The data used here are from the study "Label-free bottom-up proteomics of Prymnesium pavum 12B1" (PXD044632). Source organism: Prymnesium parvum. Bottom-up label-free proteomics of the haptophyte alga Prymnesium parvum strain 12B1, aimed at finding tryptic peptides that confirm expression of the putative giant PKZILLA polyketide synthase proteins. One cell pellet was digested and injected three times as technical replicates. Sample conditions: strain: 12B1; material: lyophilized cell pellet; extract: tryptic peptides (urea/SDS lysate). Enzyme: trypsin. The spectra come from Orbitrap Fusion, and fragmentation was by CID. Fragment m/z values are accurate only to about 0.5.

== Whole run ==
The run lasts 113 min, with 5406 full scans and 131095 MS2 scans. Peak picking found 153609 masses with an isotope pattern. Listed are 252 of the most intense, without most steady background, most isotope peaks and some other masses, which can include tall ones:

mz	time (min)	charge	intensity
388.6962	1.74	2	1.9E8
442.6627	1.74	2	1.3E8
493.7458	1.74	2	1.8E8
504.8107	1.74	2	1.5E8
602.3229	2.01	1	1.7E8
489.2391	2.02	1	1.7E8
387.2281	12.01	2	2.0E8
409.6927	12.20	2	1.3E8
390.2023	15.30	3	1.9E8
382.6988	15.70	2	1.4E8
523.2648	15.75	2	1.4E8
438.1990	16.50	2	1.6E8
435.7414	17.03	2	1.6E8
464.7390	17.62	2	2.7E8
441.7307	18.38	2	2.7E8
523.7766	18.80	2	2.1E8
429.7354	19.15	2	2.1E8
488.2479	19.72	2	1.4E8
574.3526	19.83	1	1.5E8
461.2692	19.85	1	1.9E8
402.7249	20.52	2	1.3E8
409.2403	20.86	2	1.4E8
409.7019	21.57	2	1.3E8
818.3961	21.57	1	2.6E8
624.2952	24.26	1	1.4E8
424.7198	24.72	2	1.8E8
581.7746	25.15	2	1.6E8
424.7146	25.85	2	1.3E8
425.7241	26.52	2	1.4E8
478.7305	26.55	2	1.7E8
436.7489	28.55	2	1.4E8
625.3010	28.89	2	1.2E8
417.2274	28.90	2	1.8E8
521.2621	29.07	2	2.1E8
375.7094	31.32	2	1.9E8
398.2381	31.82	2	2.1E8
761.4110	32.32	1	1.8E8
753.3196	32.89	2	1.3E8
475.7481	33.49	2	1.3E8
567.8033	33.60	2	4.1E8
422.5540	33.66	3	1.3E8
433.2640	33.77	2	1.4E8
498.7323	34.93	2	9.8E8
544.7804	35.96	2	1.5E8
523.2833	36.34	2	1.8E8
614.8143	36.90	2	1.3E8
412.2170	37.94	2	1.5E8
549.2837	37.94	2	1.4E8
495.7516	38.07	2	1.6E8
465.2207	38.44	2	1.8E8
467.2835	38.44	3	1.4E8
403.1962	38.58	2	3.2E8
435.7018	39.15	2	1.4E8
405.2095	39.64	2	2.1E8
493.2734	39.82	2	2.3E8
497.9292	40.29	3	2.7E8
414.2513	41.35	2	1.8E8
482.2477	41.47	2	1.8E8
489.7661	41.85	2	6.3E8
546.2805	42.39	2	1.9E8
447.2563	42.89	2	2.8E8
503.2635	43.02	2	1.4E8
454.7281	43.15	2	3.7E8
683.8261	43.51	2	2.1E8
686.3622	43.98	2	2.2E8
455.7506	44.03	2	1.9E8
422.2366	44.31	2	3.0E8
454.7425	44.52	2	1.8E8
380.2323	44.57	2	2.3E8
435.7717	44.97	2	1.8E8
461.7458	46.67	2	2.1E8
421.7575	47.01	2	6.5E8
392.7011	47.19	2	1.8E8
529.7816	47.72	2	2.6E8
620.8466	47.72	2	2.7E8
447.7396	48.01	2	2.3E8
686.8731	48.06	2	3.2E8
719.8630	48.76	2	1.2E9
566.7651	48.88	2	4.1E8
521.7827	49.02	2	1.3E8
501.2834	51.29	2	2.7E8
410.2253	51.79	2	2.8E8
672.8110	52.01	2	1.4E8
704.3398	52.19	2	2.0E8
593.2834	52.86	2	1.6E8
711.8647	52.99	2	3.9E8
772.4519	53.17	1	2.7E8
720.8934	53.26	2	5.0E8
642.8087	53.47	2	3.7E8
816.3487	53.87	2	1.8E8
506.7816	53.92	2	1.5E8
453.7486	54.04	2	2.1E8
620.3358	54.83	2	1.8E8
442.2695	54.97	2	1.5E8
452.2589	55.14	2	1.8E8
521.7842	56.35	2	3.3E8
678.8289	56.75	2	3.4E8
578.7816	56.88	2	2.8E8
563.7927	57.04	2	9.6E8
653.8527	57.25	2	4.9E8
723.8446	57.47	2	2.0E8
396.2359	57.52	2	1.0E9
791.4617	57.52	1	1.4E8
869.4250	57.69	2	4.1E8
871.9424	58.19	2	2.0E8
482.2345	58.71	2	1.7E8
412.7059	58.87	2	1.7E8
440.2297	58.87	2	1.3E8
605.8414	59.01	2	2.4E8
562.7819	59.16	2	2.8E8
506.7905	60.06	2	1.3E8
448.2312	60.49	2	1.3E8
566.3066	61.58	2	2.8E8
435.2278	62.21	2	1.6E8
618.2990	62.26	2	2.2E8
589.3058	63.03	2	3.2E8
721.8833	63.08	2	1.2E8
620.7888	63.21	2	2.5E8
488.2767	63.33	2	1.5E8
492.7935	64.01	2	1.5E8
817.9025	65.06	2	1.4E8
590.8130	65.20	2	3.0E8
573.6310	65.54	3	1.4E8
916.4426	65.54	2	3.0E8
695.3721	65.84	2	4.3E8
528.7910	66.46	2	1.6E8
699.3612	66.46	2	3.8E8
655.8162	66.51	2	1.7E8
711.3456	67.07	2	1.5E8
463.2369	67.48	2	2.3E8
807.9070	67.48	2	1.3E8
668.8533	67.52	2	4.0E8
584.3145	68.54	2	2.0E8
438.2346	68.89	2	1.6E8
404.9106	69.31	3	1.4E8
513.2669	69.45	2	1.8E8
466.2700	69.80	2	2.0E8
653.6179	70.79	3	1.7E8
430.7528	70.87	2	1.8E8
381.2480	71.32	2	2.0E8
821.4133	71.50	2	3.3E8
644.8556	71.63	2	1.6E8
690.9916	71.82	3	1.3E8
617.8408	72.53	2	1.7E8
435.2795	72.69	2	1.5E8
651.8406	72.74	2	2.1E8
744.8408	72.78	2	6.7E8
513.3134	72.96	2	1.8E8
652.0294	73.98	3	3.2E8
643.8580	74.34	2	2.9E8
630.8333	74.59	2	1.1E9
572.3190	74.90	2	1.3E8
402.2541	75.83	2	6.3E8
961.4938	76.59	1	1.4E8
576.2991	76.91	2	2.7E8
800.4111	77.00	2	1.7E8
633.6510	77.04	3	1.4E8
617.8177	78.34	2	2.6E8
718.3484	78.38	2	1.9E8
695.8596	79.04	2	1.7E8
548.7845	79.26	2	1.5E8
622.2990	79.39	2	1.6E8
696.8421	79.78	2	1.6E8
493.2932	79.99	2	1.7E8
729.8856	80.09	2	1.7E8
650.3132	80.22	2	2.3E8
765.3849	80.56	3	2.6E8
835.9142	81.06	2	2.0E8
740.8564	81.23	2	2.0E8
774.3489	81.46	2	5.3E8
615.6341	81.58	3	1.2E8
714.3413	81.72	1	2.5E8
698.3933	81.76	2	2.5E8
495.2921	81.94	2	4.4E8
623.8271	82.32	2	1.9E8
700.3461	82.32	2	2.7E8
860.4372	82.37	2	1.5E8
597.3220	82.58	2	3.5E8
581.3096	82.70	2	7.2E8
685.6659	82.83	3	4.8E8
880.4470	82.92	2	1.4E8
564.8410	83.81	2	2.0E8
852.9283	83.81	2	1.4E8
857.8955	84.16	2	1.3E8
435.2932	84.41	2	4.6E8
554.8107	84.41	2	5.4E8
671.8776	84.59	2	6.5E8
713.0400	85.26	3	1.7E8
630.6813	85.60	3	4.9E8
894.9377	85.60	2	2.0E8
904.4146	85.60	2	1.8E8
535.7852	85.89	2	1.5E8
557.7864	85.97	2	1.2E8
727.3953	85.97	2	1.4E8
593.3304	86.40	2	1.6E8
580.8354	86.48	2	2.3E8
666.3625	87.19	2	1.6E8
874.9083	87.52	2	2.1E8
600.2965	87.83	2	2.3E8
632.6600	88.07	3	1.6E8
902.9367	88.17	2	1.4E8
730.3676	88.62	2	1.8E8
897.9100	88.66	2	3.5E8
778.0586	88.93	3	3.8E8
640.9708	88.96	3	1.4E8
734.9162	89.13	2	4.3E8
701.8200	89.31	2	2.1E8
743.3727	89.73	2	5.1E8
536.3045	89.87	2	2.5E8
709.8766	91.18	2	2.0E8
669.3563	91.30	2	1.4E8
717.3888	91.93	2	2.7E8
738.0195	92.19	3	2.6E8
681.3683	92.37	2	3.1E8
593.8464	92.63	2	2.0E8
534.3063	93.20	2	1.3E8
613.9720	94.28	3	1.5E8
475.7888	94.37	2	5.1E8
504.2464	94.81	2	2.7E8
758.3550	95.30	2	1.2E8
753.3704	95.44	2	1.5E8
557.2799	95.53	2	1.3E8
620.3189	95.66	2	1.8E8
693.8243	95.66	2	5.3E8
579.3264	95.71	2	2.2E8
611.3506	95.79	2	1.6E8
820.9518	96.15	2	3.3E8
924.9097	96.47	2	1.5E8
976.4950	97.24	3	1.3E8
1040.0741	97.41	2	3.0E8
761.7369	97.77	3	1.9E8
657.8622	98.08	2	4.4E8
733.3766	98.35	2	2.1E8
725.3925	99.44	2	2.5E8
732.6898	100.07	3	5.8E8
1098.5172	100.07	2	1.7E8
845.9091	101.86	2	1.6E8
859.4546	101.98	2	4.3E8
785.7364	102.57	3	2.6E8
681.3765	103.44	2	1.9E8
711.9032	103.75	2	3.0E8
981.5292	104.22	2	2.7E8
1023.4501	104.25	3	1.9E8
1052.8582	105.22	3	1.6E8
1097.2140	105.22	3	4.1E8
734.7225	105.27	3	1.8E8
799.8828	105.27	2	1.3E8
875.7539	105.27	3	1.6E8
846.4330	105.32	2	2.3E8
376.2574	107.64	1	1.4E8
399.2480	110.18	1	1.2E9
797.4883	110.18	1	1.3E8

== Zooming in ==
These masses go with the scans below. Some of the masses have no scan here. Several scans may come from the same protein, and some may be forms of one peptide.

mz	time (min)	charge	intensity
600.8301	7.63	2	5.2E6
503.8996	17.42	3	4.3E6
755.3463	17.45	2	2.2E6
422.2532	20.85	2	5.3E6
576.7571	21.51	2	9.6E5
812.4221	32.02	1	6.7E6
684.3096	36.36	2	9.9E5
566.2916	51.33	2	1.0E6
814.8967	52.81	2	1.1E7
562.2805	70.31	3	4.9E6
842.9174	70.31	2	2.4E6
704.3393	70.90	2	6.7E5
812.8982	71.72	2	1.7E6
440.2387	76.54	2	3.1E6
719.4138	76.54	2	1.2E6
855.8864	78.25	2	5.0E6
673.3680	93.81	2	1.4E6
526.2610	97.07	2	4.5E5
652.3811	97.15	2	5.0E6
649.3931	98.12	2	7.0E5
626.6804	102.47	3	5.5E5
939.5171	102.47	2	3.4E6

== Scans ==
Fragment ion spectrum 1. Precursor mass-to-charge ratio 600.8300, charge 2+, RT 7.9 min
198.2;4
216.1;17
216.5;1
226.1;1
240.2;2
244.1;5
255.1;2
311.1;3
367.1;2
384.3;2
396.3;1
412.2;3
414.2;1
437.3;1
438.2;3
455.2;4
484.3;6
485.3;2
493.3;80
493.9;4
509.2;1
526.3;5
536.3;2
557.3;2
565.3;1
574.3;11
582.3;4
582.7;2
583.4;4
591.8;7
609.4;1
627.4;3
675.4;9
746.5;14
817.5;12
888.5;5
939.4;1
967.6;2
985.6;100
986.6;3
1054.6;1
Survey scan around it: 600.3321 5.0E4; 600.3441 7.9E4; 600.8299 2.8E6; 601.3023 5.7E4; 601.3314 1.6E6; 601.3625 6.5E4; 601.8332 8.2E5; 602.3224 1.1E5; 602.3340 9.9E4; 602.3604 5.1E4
Candidate sequences: unassigned

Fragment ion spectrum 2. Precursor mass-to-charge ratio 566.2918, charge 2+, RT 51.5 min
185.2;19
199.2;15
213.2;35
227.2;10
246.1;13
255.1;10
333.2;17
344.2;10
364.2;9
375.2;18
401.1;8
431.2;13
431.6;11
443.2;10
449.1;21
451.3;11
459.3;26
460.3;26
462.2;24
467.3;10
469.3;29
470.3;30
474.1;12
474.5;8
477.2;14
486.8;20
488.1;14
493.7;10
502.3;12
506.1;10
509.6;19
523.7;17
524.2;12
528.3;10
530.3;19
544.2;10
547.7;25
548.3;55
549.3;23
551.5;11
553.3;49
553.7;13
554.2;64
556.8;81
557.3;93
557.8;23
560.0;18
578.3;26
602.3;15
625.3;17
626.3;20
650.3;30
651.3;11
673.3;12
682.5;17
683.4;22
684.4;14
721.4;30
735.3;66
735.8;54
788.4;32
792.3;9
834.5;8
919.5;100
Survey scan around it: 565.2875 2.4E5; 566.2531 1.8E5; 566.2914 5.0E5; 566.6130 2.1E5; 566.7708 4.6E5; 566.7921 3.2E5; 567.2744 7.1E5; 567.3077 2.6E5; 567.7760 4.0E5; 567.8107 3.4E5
Candidate sequences:
- LVMDAQVEAR | 99%
Annotation: 185.2 a2 | 213.2 b2 | 246.1 y2 | 344.2 b3 | 375.2 y3 | 459.3 b4 | 474.5 y4 | 530.3 b5 | 557.3 parent-H2O^2 | 602.3 y5 | 673.3 y6 | 788.4 y7 | 919.5 y8

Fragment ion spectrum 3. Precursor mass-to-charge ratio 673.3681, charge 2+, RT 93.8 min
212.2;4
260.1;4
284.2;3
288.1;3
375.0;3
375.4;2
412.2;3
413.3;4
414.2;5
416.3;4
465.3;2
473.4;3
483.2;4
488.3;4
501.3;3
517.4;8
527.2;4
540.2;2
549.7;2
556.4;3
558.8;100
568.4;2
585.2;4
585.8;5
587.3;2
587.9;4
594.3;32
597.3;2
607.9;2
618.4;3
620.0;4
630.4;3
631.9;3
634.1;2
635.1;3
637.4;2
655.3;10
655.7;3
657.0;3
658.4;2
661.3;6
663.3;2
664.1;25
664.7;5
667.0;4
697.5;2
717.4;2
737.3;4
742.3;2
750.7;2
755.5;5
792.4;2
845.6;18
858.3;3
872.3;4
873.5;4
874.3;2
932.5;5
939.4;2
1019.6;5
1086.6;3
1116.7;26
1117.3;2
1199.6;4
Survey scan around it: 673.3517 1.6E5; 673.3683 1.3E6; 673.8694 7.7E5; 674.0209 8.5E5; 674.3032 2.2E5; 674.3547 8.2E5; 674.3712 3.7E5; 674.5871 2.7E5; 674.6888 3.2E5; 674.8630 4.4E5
Candidate sequences:
- ASAPSSPLFLDLK | 99%
Annotation: 212.2 b3-H2O | 260.1 y2 | 414.2 b5 | 483.2 b6-H2O | 488.3 y4 | 558.8 y10^2 | 594.3 y11^2 | 618.4 y5-NH3 | 664.1 parent-H2O^2 | 845.6 y7 | 932.5 y8 | 1019.6 y9 | 1086.6 b11 | 1116.7 y10 | 1199.6 b12

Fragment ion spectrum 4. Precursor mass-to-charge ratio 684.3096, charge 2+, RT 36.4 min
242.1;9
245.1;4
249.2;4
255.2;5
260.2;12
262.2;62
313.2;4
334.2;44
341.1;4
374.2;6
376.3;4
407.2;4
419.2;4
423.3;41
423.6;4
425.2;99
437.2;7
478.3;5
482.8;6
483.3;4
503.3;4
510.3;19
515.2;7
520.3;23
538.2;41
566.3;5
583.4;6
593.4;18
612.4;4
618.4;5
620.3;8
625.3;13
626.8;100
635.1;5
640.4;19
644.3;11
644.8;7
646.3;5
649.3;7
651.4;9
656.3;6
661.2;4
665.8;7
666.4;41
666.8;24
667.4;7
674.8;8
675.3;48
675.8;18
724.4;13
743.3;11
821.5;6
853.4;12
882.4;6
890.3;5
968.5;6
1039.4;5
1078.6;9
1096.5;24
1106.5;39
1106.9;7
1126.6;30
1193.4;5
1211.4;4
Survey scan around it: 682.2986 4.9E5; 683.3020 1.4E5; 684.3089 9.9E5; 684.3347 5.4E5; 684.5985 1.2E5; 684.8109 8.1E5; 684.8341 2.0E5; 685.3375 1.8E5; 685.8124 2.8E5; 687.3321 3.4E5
Candidate sequences:
- DRGGEEVFSESR | 99%
Annotation: 245.1 y2-NH3 | 255.2 b2-NH3 | 262.2 y2 | 374.2 y3-NH3 | 478.3 y4 | 515.2 b5 | 520.3 y9^2 | 625.3 y5 | 626.8 y11^2 | 644.3 b6 | 675.3 parent-H2O^2 | 724.4 y6 | 743.3 b7 | 853.4 y7 | 890.3 b8 | 1039.4 y9 | 1096.5 y10 | 1106.5 b10 | 1193.4 b11

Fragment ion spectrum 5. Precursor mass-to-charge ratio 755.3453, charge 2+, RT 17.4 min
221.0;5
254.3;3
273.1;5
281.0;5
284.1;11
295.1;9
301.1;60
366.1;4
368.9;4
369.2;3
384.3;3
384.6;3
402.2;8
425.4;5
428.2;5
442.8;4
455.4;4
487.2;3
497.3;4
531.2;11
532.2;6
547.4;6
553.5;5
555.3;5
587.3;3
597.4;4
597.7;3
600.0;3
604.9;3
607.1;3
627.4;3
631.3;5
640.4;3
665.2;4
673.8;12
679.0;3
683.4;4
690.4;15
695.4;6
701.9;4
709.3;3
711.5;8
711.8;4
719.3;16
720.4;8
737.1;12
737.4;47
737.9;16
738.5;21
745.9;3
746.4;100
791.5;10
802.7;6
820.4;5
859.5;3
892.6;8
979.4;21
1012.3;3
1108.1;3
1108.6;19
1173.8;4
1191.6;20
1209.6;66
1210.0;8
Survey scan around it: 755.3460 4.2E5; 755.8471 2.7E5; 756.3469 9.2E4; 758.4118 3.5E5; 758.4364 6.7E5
Candidate sequences:
- YHTESTTGTNVGSR | 99%
Annotation: 273.1 a2 | 284.1 b2-NH3 | 301.1 b2 | 384.3 b3-H2O | 402.2 b3 | 531.2 b4 | 673.8 y13^2 | 690.4 y7 | 719.3 b6 | 720.4 b6 13C | 746.4 parent-H2O^2 | 791.5 y8 | 820.4 b7 | 859.5 b8-H2O | 892.6 y9 | 979.4 y10 | 1108.6 y11 | 1191.6 b11 or y12-H2O | 1209.6 y12

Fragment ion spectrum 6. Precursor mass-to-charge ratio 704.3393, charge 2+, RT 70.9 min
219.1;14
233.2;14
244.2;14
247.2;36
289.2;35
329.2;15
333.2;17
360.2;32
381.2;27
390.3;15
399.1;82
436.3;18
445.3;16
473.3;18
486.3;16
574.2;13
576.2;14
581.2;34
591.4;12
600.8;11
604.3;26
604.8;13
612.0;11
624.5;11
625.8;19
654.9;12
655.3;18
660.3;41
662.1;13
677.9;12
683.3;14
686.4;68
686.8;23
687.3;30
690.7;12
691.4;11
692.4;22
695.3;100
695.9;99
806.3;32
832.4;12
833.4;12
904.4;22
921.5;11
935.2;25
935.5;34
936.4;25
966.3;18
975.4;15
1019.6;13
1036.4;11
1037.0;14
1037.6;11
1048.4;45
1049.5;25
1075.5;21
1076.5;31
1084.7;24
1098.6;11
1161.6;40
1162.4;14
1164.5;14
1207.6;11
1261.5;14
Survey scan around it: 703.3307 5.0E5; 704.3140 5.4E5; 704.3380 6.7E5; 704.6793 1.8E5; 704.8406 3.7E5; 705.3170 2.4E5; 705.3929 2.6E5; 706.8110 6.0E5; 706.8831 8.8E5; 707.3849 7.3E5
Candidate sequences:
- VFLLEDDEHYK | 99%
Annotation: 219.1 a2 | 247.2 b2 | 360.2 b3 | 445.3 a4 | 473.3 b4 | 576.2 y4 | 581.2 y9^2 | 654.9 y10^2 | 691.4 y5 | 695.3 parent-H2O^2 | 806.3 y6 | 832.4 b7 | 935.5 y7 | 936.4 y7 13C | 1048.4 y8 | 1049.5 y8 13C | 1098.6 b9 | 1161.6 y9 | 1162.4 y9 13C | 1261.5 b10

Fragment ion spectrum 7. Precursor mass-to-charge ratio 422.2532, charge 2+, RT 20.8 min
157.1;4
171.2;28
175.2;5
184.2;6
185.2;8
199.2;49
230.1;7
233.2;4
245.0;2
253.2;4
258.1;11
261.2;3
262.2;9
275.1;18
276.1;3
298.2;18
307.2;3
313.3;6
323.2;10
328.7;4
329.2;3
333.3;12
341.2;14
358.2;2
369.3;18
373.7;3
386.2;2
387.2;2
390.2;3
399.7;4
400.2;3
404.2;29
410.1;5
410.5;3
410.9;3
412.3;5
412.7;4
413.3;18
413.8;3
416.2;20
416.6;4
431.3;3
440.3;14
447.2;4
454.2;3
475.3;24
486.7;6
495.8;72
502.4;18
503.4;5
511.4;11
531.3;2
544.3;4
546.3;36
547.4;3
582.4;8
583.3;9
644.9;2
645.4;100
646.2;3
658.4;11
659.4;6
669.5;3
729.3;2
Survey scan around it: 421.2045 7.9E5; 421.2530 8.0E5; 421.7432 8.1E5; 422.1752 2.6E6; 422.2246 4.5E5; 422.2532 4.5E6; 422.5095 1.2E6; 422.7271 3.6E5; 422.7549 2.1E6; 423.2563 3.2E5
Candidate sequences:
- VVVAAAASR | 99%
Annotation: 157.1 y1-H2O | 171.2 a2 | 175.2 y1 | 199.2 b2 | 262.2 y2 | 298.2 b3 | 323.2 y7^2 | 333.3 y3 | 369.3 b4 | 387.2 y4-NH3 | 404.2 y4 | 412.3 a5 | 413.3 parent-H2O^2 | 440.3 b5 | 475.3 y5 | 511.4 b6 | 546.3 y6 | 547.4 y6 13C | 582.4 b7 | 645.4 y7 | 669.5 b8

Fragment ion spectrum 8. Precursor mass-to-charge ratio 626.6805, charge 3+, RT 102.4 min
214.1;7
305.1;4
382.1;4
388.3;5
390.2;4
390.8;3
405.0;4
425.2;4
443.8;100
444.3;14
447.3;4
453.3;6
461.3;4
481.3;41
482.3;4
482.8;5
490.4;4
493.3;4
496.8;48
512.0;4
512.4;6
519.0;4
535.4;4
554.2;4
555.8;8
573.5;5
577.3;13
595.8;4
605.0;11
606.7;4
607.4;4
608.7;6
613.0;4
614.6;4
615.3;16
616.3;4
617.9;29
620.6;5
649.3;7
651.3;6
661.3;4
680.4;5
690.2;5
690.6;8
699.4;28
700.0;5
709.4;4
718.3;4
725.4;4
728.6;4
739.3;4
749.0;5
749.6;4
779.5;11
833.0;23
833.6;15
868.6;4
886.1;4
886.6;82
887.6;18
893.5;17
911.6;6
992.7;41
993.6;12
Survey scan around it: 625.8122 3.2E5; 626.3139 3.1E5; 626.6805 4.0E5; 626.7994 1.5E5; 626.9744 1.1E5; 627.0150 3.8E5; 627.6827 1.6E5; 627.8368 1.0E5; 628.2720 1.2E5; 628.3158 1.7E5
Candidate sequences:
- AAAPAVPAPFVPVLTAEEK | 99%
Annotation: 214.1 b3 | 388.3 y3-NH3 | 443.8 y8^2 | 447.3 b10^2 | 481.3 b6 | 482.3 b6 13C | 496.8 b11^2 | 577.3 y5 | 615.3 y11^2 | 699.4 y13^2 | 749.0 y14^2 | 833.0 y16^2 | 886.6 y8 | 887.6 y8 13C | 893.5 b10 | 992.7 b11 | 993.6 b11 13C

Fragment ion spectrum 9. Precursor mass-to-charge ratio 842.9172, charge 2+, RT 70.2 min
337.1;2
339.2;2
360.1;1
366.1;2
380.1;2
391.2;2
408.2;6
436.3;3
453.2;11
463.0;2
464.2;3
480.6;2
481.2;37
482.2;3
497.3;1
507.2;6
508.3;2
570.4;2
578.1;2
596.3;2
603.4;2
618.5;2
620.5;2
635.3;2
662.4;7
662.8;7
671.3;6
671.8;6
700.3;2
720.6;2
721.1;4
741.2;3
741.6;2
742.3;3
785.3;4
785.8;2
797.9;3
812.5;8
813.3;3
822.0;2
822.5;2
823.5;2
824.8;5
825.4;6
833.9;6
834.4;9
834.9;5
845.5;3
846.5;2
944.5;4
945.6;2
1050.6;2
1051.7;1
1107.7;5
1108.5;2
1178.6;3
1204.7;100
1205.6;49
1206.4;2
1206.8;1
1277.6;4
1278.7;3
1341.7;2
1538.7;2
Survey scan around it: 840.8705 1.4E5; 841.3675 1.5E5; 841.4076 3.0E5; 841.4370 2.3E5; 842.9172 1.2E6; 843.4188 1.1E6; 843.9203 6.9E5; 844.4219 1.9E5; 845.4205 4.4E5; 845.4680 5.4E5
Candidate sequences:
- DEVHPYVPIQVC[Carbamidomethyl]TK | 99%
Annotation: 408.2 y3 | 453.2 a4 | 481.2 b4 | 482.2 b4 13C | 507.2 y4 | 508.3 y4 13C | 662.4 y11-H2O^2 | 671.3 y11^2 | 741.2 b6 | 785.3 y13^2 | 812.5 a7 | 833.9 parent-H2O^2 | 845.5 y7 | 846.5 y7 13C | 944.5 y8 | 945.6 y8 13C | 1050.6 b9 | 1051.7 b9 13C | 1107.7 y9 | 1108.5 y9 13C | 1178.6 b10 | 1204.7 y10 | 1205.6 y10 13C | 1277.6 b11 | 1278.7 b11 13C | 1538.7 b13

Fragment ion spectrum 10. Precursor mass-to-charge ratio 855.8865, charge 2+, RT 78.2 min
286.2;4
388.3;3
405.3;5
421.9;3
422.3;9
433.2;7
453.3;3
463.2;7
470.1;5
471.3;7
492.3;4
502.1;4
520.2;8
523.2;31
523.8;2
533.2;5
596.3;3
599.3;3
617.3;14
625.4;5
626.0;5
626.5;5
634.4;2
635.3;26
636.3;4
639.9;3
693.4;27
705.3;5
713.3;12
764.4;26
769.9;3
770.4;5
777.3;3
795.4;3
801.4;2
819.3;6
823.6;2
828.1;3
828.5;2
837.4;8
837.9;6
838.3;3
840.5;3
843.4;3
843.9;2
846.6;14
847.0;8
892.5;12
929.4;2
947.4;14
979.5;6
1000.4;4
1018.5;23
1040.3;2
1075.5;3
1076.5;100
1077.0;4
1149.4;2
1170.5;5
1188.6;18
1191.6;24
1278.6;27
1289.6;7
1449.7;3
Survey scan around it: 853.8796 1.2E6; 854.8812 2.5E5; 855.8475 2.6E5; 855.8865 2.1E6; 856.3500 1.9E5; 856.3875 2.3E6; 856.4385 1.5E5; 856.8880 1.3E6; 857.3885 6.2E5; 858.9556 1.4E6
Candidate sequences:
- GDIFSDPSQAGLTC[Carbamidomethyl]SR | 99%
Annotation: 286.2 b3 | 422.3 y3 | 433.2 b4 | 492.3 a5 | 520.2 b5 | 523.2 y4 | 596.3 y11^2 | 617.3 b6-H2O | 635.3 b6 | 636.3 y5 | 639.9 y12^2 | 693.4 y6 | 713.3 y13^2 | 764.4 y7 | 769.9 y14^2 | 801.4 b8-H2O | 819.3 b8 | 846.6 parent-H2O^2 | 892.5 y8 | 929.4 b9-H2O | 947.4 b9 | 979.5 y9 | 1000.4 b10-H2O | 1018.5 b10 | 1075.5 b11 | 1076.5 y10 | 1170.5 b12-H2O | 1188.6 b12 | 1191.6 y11 | 1278.6 y12 | 1289.6 b13 | 1449.7 b14

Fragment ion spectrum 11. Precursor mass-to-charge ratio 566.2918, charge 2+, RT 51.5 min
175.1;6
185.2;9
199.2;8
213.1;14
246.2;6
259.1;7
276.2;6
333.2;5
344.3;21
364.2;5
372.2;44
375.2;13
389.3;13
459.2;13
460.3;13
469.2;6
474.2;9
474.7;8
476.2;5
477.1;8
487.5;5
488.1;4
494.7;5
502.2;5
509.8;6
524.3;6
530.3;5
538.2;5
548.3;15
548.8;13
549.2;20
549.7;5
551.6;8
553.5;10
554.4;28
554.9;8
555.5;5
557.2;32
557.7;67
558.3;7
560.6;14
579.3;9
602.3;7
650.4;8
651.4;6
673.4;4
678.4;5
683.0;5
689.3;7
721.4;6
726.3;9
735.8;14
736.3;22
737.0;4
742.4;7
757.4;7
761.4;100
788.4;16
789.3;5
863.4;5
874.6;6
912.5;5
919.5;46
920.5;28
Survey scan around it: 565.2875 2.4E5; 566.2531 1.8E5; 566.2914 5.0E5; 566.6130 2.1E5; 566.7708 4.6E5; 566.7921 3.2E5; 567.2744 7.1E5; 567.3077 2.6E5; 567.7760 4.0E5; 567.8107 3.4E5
The same precursor as scan 2 and at about the same time. Recurring here: scan 2's b5, y2, y3, y4, y5, y6, y7 and y8.
Candidate sequences:
- LVMDAQVEAR | 99%
Annotation: 175.1 y1 | 185.2 a2 | 213.1 b2 | 246.2 y2 | 344.3 b3 | 375.2 y3 | 459.2 b4 | 474.2 y4 | 530.3 b5 | 557.7 parent-H2O^2 | 602.3 y5 | 673.4 y6 | 757.4 b7 | 788.4 y7 | 789.3 y7 13C | 919.5 y8 | 920.5 y8 13C

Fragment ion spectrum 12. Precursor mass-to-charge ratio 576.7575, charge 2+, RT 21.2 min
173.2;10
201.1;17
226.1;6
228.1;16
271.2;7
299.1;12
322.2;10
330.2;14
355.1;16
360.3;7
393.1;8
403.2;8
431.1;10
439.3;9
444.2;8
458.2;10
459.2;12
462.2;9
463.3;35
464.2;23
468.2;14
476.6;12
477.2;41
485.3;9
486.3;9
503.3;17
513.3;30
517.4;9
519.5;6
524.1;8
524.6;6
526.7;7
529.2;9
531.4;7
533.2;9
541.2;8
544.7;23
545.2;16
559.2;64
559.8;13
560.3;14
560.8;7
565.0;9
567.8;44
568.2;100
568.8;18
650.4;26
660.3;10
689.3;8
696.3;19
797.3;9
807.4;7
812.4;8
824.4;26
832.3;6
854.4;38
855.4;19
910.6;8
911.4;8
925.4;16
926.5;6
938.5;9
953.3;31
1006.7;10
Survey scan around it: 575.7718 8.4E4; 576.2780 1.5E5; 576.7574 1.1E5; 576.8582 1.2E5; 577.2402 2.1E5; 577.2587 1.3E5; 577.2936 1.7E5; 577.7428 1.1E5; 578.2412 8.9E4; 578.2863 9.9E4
Candidate sequences:
- GGIAGM[Oxidation]GEAM[Oxidation]AR | 99%
Annotation: 228.1 b3 | 271.2 a4 | 299.1 b4 | 393.1 y3 | 463.3 y9^2 | 464.2 y4 | 485.3 b6-H2O | 503.3 b6 | 568.2 parent-H2O^2 | 650.4 y6 | 689.3 b8 | 797.3 y7 | 854.4 y8 | 855.4 y8 13C | 925.4 y9 | 926.5 y9 13C

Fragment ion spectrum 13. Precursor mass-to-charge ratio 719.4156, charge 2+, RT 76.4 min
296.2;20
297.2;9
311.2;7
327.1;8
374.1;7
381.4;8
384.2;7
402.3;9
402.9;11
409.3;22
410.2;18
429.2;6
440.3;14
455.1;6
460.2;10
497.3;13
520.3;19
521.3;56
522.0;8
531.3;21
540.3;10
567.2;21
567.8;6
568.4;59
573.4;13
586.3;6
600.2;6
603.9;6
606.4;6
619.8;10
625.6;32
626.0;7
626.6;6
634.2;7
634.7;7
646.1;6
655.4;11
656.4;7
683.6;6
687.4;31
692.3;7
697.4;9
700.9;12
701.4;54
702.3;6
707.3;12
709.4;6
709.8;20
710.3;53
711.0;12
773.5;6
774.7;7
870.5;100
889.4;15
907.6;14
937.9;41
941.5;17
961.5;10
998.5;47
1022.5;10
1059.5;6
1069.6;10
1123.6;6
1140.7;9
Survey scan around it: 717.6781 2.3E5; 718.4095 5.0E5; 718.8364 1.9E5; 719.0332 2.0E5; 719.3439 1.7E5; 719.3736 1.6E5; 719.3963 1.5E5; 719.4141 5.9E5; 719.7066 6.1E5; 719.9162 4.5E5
Candidate sequences:
- ALIAAGAPLEPVTSK | 99%
Annotation: 440.3 b5 | 497.3 b6 | 531.3 y5 | 568.4 b7 | 710.3 parent-H2O^2 | 773.5 y7 | 870.5 y8 | 889.4 b10-H2O | 907.6 b10 | 941.5 y9 | 998.5 y10 | 1069.6 y11 | 1123.6 y12-NH3 | 1140.7 y12

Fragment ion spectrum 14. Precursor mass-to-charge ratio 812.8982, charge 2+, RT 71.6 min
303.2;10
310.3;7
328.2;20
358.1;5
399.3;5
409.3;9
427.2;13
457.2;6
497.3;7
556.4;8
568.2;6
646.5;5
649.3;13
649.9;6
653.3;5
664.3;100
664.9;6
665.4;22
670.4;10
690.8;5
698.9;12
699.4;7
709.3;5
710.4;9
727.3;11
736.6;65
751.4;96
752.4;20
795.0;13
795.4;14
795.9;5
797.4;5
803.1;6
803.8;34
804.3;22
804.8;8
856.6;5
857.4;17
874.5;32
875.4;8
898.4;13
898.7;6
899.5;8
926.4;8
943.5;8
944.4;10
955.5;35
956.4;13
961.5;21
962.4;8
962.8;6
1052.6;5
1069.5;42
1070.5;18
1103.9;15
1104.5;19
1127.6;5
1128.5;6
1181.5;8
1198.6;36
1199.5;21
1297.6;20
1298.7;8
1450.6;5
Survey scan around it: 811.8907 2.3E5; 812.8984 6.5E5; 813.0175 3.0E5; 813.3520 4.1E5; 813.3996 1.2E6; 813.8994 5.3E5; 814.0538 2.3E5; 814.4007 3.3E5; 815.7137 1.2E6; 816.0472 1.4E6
Candidate sequences:
- EVVVENGFSPTYGAR | 99%
Annotation: 303.2 y3 | 310.3 b3-H2O | 328.2 b3 | 399.3 a4 | 409.3 b4-H2O | 427.2 b4 | 556.4 b5 | 649.3 y12^2 | 653.3 b6-NH3 | 664.3 y6 | 670.4 b6 | 698.9 y13^2 | 709.3 b7-H2O | 710.4 b7-NH3 | 727.3 b7 | 751.4 y7 | 752.4 y7 13C | 803.8 parent-H2O^2 | 857.4 b8-NH3 | 874.5 b8 | 875.4 b8 13C | 898.4 y8 | 943.5 b9-H2O | 944.4 b9-NH3 | 955.5 y9 | 956.4 y9 13C | 961.5 b9 | 962.4 b9 13C | 1052.6 y10-NH3 | 1069.5 y10 | 1070.5 y10 13C | 1181.5 y11-NH3 | 1198.6 y11 | 1199.5 y11 13C | 1297.6 y12 | 1298.7 y12 13C | 1450.6 b14

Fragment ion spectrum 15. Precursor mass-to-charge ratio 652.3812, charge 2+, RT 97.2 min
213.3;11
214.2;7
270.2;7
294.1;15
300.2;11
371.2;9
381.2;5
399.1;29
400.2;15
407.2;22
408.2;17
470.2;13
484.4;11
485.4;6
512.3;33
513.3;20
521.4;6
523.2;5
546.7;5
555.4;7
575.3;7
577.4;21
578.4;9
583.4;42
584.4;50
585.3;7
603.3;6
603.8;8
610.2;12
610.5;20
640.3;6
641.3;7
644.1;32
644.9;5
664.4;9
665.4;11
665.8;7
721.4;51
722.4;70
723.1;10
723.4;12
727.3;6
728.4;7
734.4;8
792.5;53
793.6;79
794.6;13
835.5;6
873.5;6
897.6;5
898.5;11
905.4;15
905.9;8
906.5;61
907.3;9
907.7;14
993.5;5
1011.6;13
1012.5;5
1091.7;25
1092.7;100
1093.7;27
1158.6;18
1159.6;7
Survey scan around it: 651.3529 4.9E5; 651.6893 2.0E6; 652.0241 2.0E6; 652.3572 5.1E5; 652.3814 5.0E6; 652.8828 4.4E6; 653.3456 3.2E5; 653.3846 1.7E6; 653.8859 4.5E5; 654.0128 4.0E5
Candidate sequences:
- VIGEIAGSGLLFK | 99%
Annotation: 213.3 b2 | 270.2 b3 | 294.1 y2 | 371.2 a4 | 381.2 b4-H2O | 399.1 b4 | 407.2 y3 | 484.4 a5 | 512.3 b5 | 555.4 a6 | 577.4 y5 | 578.4 y5 13C | 583.4 b6 | 640.3 b7 | 664.4 y6 | 721.4 y7 | 727.3 b8 | 792.5 y8 | 897.6 b10 | 905.4 y9 | 1091.7 y11

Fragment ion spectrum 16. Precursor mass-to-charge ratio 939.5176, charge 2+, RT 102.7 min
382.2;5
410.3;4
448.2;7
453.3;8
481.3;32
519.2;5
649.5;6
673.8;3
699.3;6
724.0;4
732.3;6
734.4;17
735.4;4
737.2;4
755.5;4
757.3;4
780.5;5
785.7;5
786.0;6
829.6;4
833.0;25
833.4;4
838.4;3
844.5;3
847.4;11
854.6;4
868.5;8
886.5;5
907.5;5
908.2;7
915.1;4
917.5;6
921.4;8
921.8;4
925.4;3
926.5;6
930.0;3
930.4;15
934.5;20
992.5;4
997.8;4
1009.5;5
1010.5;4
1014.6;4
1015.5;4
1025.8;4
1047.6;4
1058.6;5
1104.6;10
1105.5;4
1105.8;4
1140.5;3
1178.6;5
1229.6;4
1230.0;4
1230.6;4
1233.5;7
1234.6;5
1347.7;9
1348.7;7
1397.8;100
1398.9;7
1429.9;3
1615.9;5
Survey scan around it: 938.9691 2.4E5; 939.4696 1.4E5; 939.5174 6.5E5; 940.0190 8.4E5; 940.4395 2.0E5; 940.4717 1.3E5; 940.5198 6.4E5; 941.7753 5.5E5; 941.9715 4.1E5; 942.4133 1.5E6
Same neutral mass as scan 8, in a different charge state and at about the same time. Recurring here: that scan's b6, b11, y8 and y16^2.
Candidate sequences:
- AAAPAVPAPFVPVLTAEEK | 90%
Annotation: 382.2 b5 | 453.3 a6 | 481.3 b6 | 649.5 b8 | 833.0 y16^2 | 886.5 y8 | 930.4 parent-H2O^2 | 992.5 b11 | 1229.6 y11 | 1397.8 y13 | 1398.9 y13 13C

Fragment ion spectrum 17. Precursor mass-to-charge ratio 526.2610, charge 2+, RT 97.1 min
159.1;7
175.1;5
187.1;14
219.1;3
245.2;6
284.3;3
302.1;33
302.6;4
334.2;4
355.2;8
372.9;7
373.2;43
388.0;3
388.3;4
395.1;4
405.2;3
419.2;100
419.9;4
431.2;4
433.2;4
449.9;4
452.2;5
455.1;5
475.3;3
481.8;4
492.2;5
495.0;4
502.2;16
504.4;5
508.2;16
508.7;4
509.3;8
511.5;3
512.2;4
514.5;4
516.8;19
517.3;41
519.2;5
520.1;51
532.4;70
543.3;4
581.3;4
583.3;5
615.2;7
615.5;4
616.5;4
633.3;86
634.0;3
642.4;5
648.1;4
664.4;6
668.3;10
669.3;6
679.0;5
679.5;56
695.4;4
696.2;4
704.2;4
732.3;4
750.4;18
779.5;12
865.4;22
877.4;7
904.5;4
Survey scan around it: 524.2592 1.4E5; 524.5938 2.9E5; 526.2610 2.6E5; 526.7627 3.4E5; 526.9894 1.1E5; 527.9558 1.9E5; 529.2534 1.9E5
Candidate sequences:
- DADAFLPFR | 99%
Annotation: 159.1 a2 | 175.1 y1 | 187.1 b2 | 302.1 b3 | 355.2 b4-H2O | 373.2 b4 | 419.2 y3 | 433.2 y7^2 | 492.2 a5 | 502.2 b5-H2O | 517.3 parent-H2O^2 | 520.1 b5 | 532.4 y4 | 633.3 b6 | 679.5 y5 | 750.4 y6 | 865.4 y7 | 877.4 b8

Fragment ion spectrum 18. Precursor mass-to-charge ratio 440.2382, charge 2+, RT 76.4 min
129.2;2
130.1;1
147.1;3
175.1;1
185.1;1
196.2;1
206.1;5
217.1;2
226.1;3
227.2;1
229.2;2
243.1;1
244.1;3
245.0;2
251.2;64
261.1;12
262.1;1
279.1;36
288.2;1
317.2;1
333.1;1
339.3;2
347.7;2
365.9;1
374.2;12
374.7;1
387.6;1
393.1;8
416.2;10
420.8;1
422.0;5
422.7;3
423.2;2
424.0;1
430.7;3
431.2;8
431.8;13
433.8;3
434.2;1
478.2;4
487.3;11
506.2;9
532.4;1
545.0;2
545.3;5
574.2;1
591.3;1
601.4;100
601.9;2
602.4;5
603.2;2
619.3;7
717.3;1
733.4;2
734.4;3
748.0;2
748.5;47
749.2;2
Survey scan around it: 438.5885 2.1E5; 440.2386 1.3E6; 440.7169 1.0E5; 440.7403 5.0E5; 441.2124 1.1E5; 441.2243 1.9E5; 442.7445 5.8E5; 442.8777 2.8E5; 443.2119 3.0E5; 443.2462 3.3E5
Candidate sequences:
- MFNLLNK | 99%
Annotation: 147.1 y1 | 251.2 a2 | 261.1 y2 or b2-H2O | 279.1 b2 | 374.2 y3 | 393.1 b3 | 431.2 parent-H2O^2 | 478.2 a4 | 487.3 y4 | 506.2 b4 | 601.4 y5 | 619.3 b5 | 748.5 y6

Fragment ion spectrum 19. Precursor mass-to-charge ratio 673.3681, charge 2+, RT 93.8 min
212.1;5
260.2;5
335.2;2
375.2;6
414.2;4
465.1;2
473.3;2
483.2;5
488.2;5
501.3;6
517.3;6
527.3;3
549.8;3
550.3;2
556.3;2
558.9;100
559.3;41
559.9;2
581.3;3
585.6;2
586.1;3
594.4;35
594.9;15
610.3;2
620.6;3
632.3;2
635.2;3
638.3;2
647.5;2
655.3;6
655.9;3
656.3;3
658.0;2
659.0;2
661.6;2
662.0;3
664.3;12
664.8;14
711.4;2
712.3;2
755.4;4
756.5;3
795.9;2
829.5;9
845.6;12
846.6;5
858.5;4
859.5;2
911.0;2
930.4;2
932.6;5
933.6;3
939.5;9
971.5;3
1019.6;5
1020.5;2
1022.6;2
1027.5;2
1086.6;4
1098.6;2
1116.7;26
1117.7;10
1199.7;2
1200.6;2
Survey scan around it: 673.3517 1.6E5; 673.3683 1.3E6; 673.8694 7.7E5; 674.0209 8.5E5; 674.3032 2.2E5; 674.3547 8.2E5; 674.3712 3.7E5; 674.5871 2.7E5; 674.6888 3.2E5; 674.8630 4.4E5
Same precursor as scan 3 and at about the same time. Recurring here: that scan's y2, y4, y7, y8, y9, y10, y10^2 and y11^2.
Candidate sequences:
- ASAPSSPLFLDLK | 99%
Annotation: 212.1 b3-H2O | 260.2 y2 | 375.2 y3 | 414.2 b5 | 483.2 b6-H2O | 488.2 y4 | 501.3 b6 | 558.9 y10^2 | 594.4 y11^2 | 664.3 parent-H2O^2 | 711.4 b8 | 845.6 y7 | 846.6 y7 13C | 858.5 b9 | 859.5 b9 13C | 932.6 y8 | 933.6 y8 13C | 971.5 b10 | 1019.6 y9 | 1020.5 y9 13C | 1086.6 b11 | 1098.6 y10-H2O | 1116.7 y10 | 1117.7 y10 13C | 1199.7 b12

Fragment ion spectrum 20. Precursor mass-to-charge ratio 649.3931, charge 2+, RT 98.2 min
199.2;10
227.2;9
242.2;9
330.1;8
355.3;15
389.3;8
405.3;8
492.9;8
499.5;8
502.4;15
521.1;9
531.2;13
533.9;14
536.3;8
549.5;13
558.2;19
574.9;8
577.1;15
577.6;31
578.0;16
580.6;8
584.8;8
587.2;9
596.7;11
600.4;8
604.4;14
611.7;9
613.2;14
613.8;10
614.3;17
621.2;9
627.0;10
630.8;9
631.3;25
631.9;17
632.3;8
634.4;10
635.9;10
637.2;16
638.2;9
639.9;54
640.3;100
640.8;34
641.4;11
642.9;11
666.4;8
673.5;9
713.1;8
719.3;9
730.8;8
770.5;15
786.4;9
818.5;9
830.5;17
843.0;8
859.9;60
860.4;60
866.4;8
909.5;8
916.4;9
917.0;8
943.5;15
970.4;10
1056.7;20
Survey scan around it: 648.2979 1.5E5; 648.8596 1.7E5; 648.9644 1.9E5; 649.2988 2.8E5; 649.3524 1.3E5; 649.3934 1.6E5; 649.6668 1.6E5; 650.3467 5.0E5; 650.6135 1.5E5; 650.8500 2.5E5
Candidate sequences:
- IQLLTNLLQNK | 60%
- other | 40%
Annotation: 242.2 b2 | 355.3 b3 | 389.3 y3 | 502.4 y4 | 640.3 parent-H2O^2 | 666.4 b6-NH3 | 830.5 y7 | 909.5 b8 | 943.5 y8 | 1056.7 y9

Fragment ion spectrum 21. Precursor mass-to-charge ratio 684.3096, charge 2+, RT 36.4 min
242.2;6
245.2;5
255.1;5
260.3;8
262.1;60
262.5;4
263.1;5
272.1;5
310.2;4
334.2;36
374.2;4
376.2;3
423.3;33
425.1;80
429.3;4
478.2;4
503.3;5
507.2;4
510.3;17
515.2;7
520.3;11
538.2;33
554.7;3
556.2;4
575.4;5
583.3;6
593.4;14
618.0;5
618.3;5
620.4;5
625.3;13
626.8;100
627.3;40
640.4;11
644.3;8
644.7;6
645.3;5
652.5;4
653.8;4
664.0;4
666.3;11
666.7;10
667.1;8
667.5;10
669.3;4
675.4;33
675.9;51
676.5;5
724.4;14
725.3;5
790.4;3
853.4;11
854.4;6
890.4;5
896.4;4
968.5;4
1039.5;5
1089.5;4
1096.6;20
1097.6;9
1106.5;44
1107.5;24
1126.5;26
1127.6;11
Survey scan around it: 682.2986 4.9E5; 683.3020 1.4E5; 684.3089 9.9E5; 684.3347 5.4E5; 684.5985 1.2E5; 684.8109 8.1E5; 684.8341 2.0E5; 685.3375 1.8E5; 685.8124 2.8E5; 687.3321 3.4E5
The same precursor as scan 4 and at about the same time. Recurring here: scan 4's y4, y5, y6, y7, y9, y9^2, y10 and y11^2.
Candidate sequences:
- DRGGEEVFSESR | 99%
Annotation: 245.2 y2-NH3 | 255.1 b2-NH3 | 262.1 y2 | 272.1 b2 | 374.2 y3-NH3 | 478.2 y4 | 515.2 b5 | 520.3 y9^2 | 625.3 y5 | 626.8 y11^2 | 644.3 b6 | 675.4 parent-H2O^2 | 724.4 y6 | 853.4 y7 | 854.4 y7 13C | 890.4 b8 | 1039.5 y9 | 1089.5 b10-NH3 | 1096.6 y10 | 1097.6 y10 13C | 1106.5 b10 | 1107.5 b10 13C

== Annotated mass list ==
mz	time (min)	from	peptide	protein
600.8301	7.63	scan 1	unknown	-
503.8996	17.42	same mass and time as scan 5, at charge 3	YHTESTTGTNVGSR	cellulose 1,4-beta-cellobiosidase (non-reducing end) (A0AB34K770)
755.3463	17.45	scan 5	YHTESTTGTNVGSR	cellulose 1,4-beta-cellobiosidase (non-reducing end) (A0AB34K770)
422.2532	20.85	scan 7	VVVAAAASR	Photosystem II reaction center Psb28 protein (A0AB34K588)
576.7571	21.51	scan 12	GGIAGM[Oxidation]GEAM[Oxidation]AR	cellulose 1,4-beta-cellobiosidase (non-reducing end) (A0AB34K770)
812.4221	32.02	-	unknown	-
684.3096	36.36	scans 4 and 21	DRGGEEVFSESR	Photosystem II reaction center Psb28 protein (A0AB34K588)
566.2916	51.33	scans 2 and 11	LVMDAQVEAR	Clp R domain-containing protein (A0AB34IN11)
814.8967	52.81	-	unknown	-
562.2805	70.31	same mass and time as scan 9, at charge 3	DEVHPYVPIQVC[Carbamidomethyl]TK	cellulose 1,4-beta-cellobiosidase (non-reducing end) (A0AB34K770)
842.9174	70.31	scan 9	DEVHPYVPIQVC[Carbamidomethyl]TK	cellulose 1,4-beta-cellobiosidase (non-reducing end) (A0AB34K770)
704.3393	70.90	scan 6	VFLLEDDEHYK	cellulose 1,4-beta-cellobiosidase (non-reducing end) (A0AB34K770)
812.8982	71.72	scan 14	EVVVENGFSPTYGAR	Clp R domain-containing protein (A0AB34IN11)
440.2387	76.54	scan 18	MFNLLNK	cellulose 1,4-beta-cellobiosidase (non-reducing end) (A0AB34K770)
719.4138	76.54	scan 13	ALIAAGAPLEPVTSK	Anoctamin transmembrane domain-containing protein (A0AB34J212)
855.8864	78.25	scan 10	GDIFSDPSQAGLTC[Carbamidomethyl]SR	Photosystem II reaction center Psb28 protein (A0AB34K588)
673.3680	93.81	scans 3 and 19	ASAPSSPLFLDLK	Orotidine 5'-phosphate decarboxylase (A0AB34IQP4)
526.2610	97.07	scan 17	DADAFLPFR	Anoctamin transmembrane domain-containing protein (A0AB34J212)
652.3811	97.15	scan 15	VIGEIAGSGLLFK	Photosystem II reaction center Psb28 protein (A0AB34K588)
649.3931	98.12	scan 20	IQLLTNLLQNK (uncertain)	Anoctamin transmembrane domain-containing protein (A0AB34J212), if the peptide is right
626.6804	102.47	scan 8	AAAPAVPAPFVPVLTAEEK	Uncharacterized protein (A0AB34JDH2)
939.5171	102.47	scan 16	AAAPAVPAPFVPVLTAEEK	Uncharacterized protein (A0AB34JDH2)

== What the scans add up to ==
- Scans 2, 11 and 14: 2 peptides of Clp R domain-containing protein (AB1Y20_013221, A0AB34IN11). These scans cover residues 64-73 and 759-773 of its 861 residues.
- Scans 4, 7, 10, 15 and 21: 4 peptides of Photosystem II reaction center Psb28 protein (AB1Y20_009280, A0AB34K588). These scans cover residues 64-76, 110-125 and 130-150 of its 206 residues.
- Scans 5, 6, 9, 12 and 18: 5 peptides of cellulose 1,4-beta-cellobiosidase (non-reducing end) (AB1Y20_001061, A0AB34K770). These scans cover residues 24-37, 123-154 and 395-406 of its 553 residues.
- Scans 13 and 17: 2 peptides of Anoctamin transmembrane domain-containing protein (AB1Y20_007017, A0AB34J212). These scans cover residues 353-367 and 1026-1034 of its 1730 residues. Scan 20 may belong here too.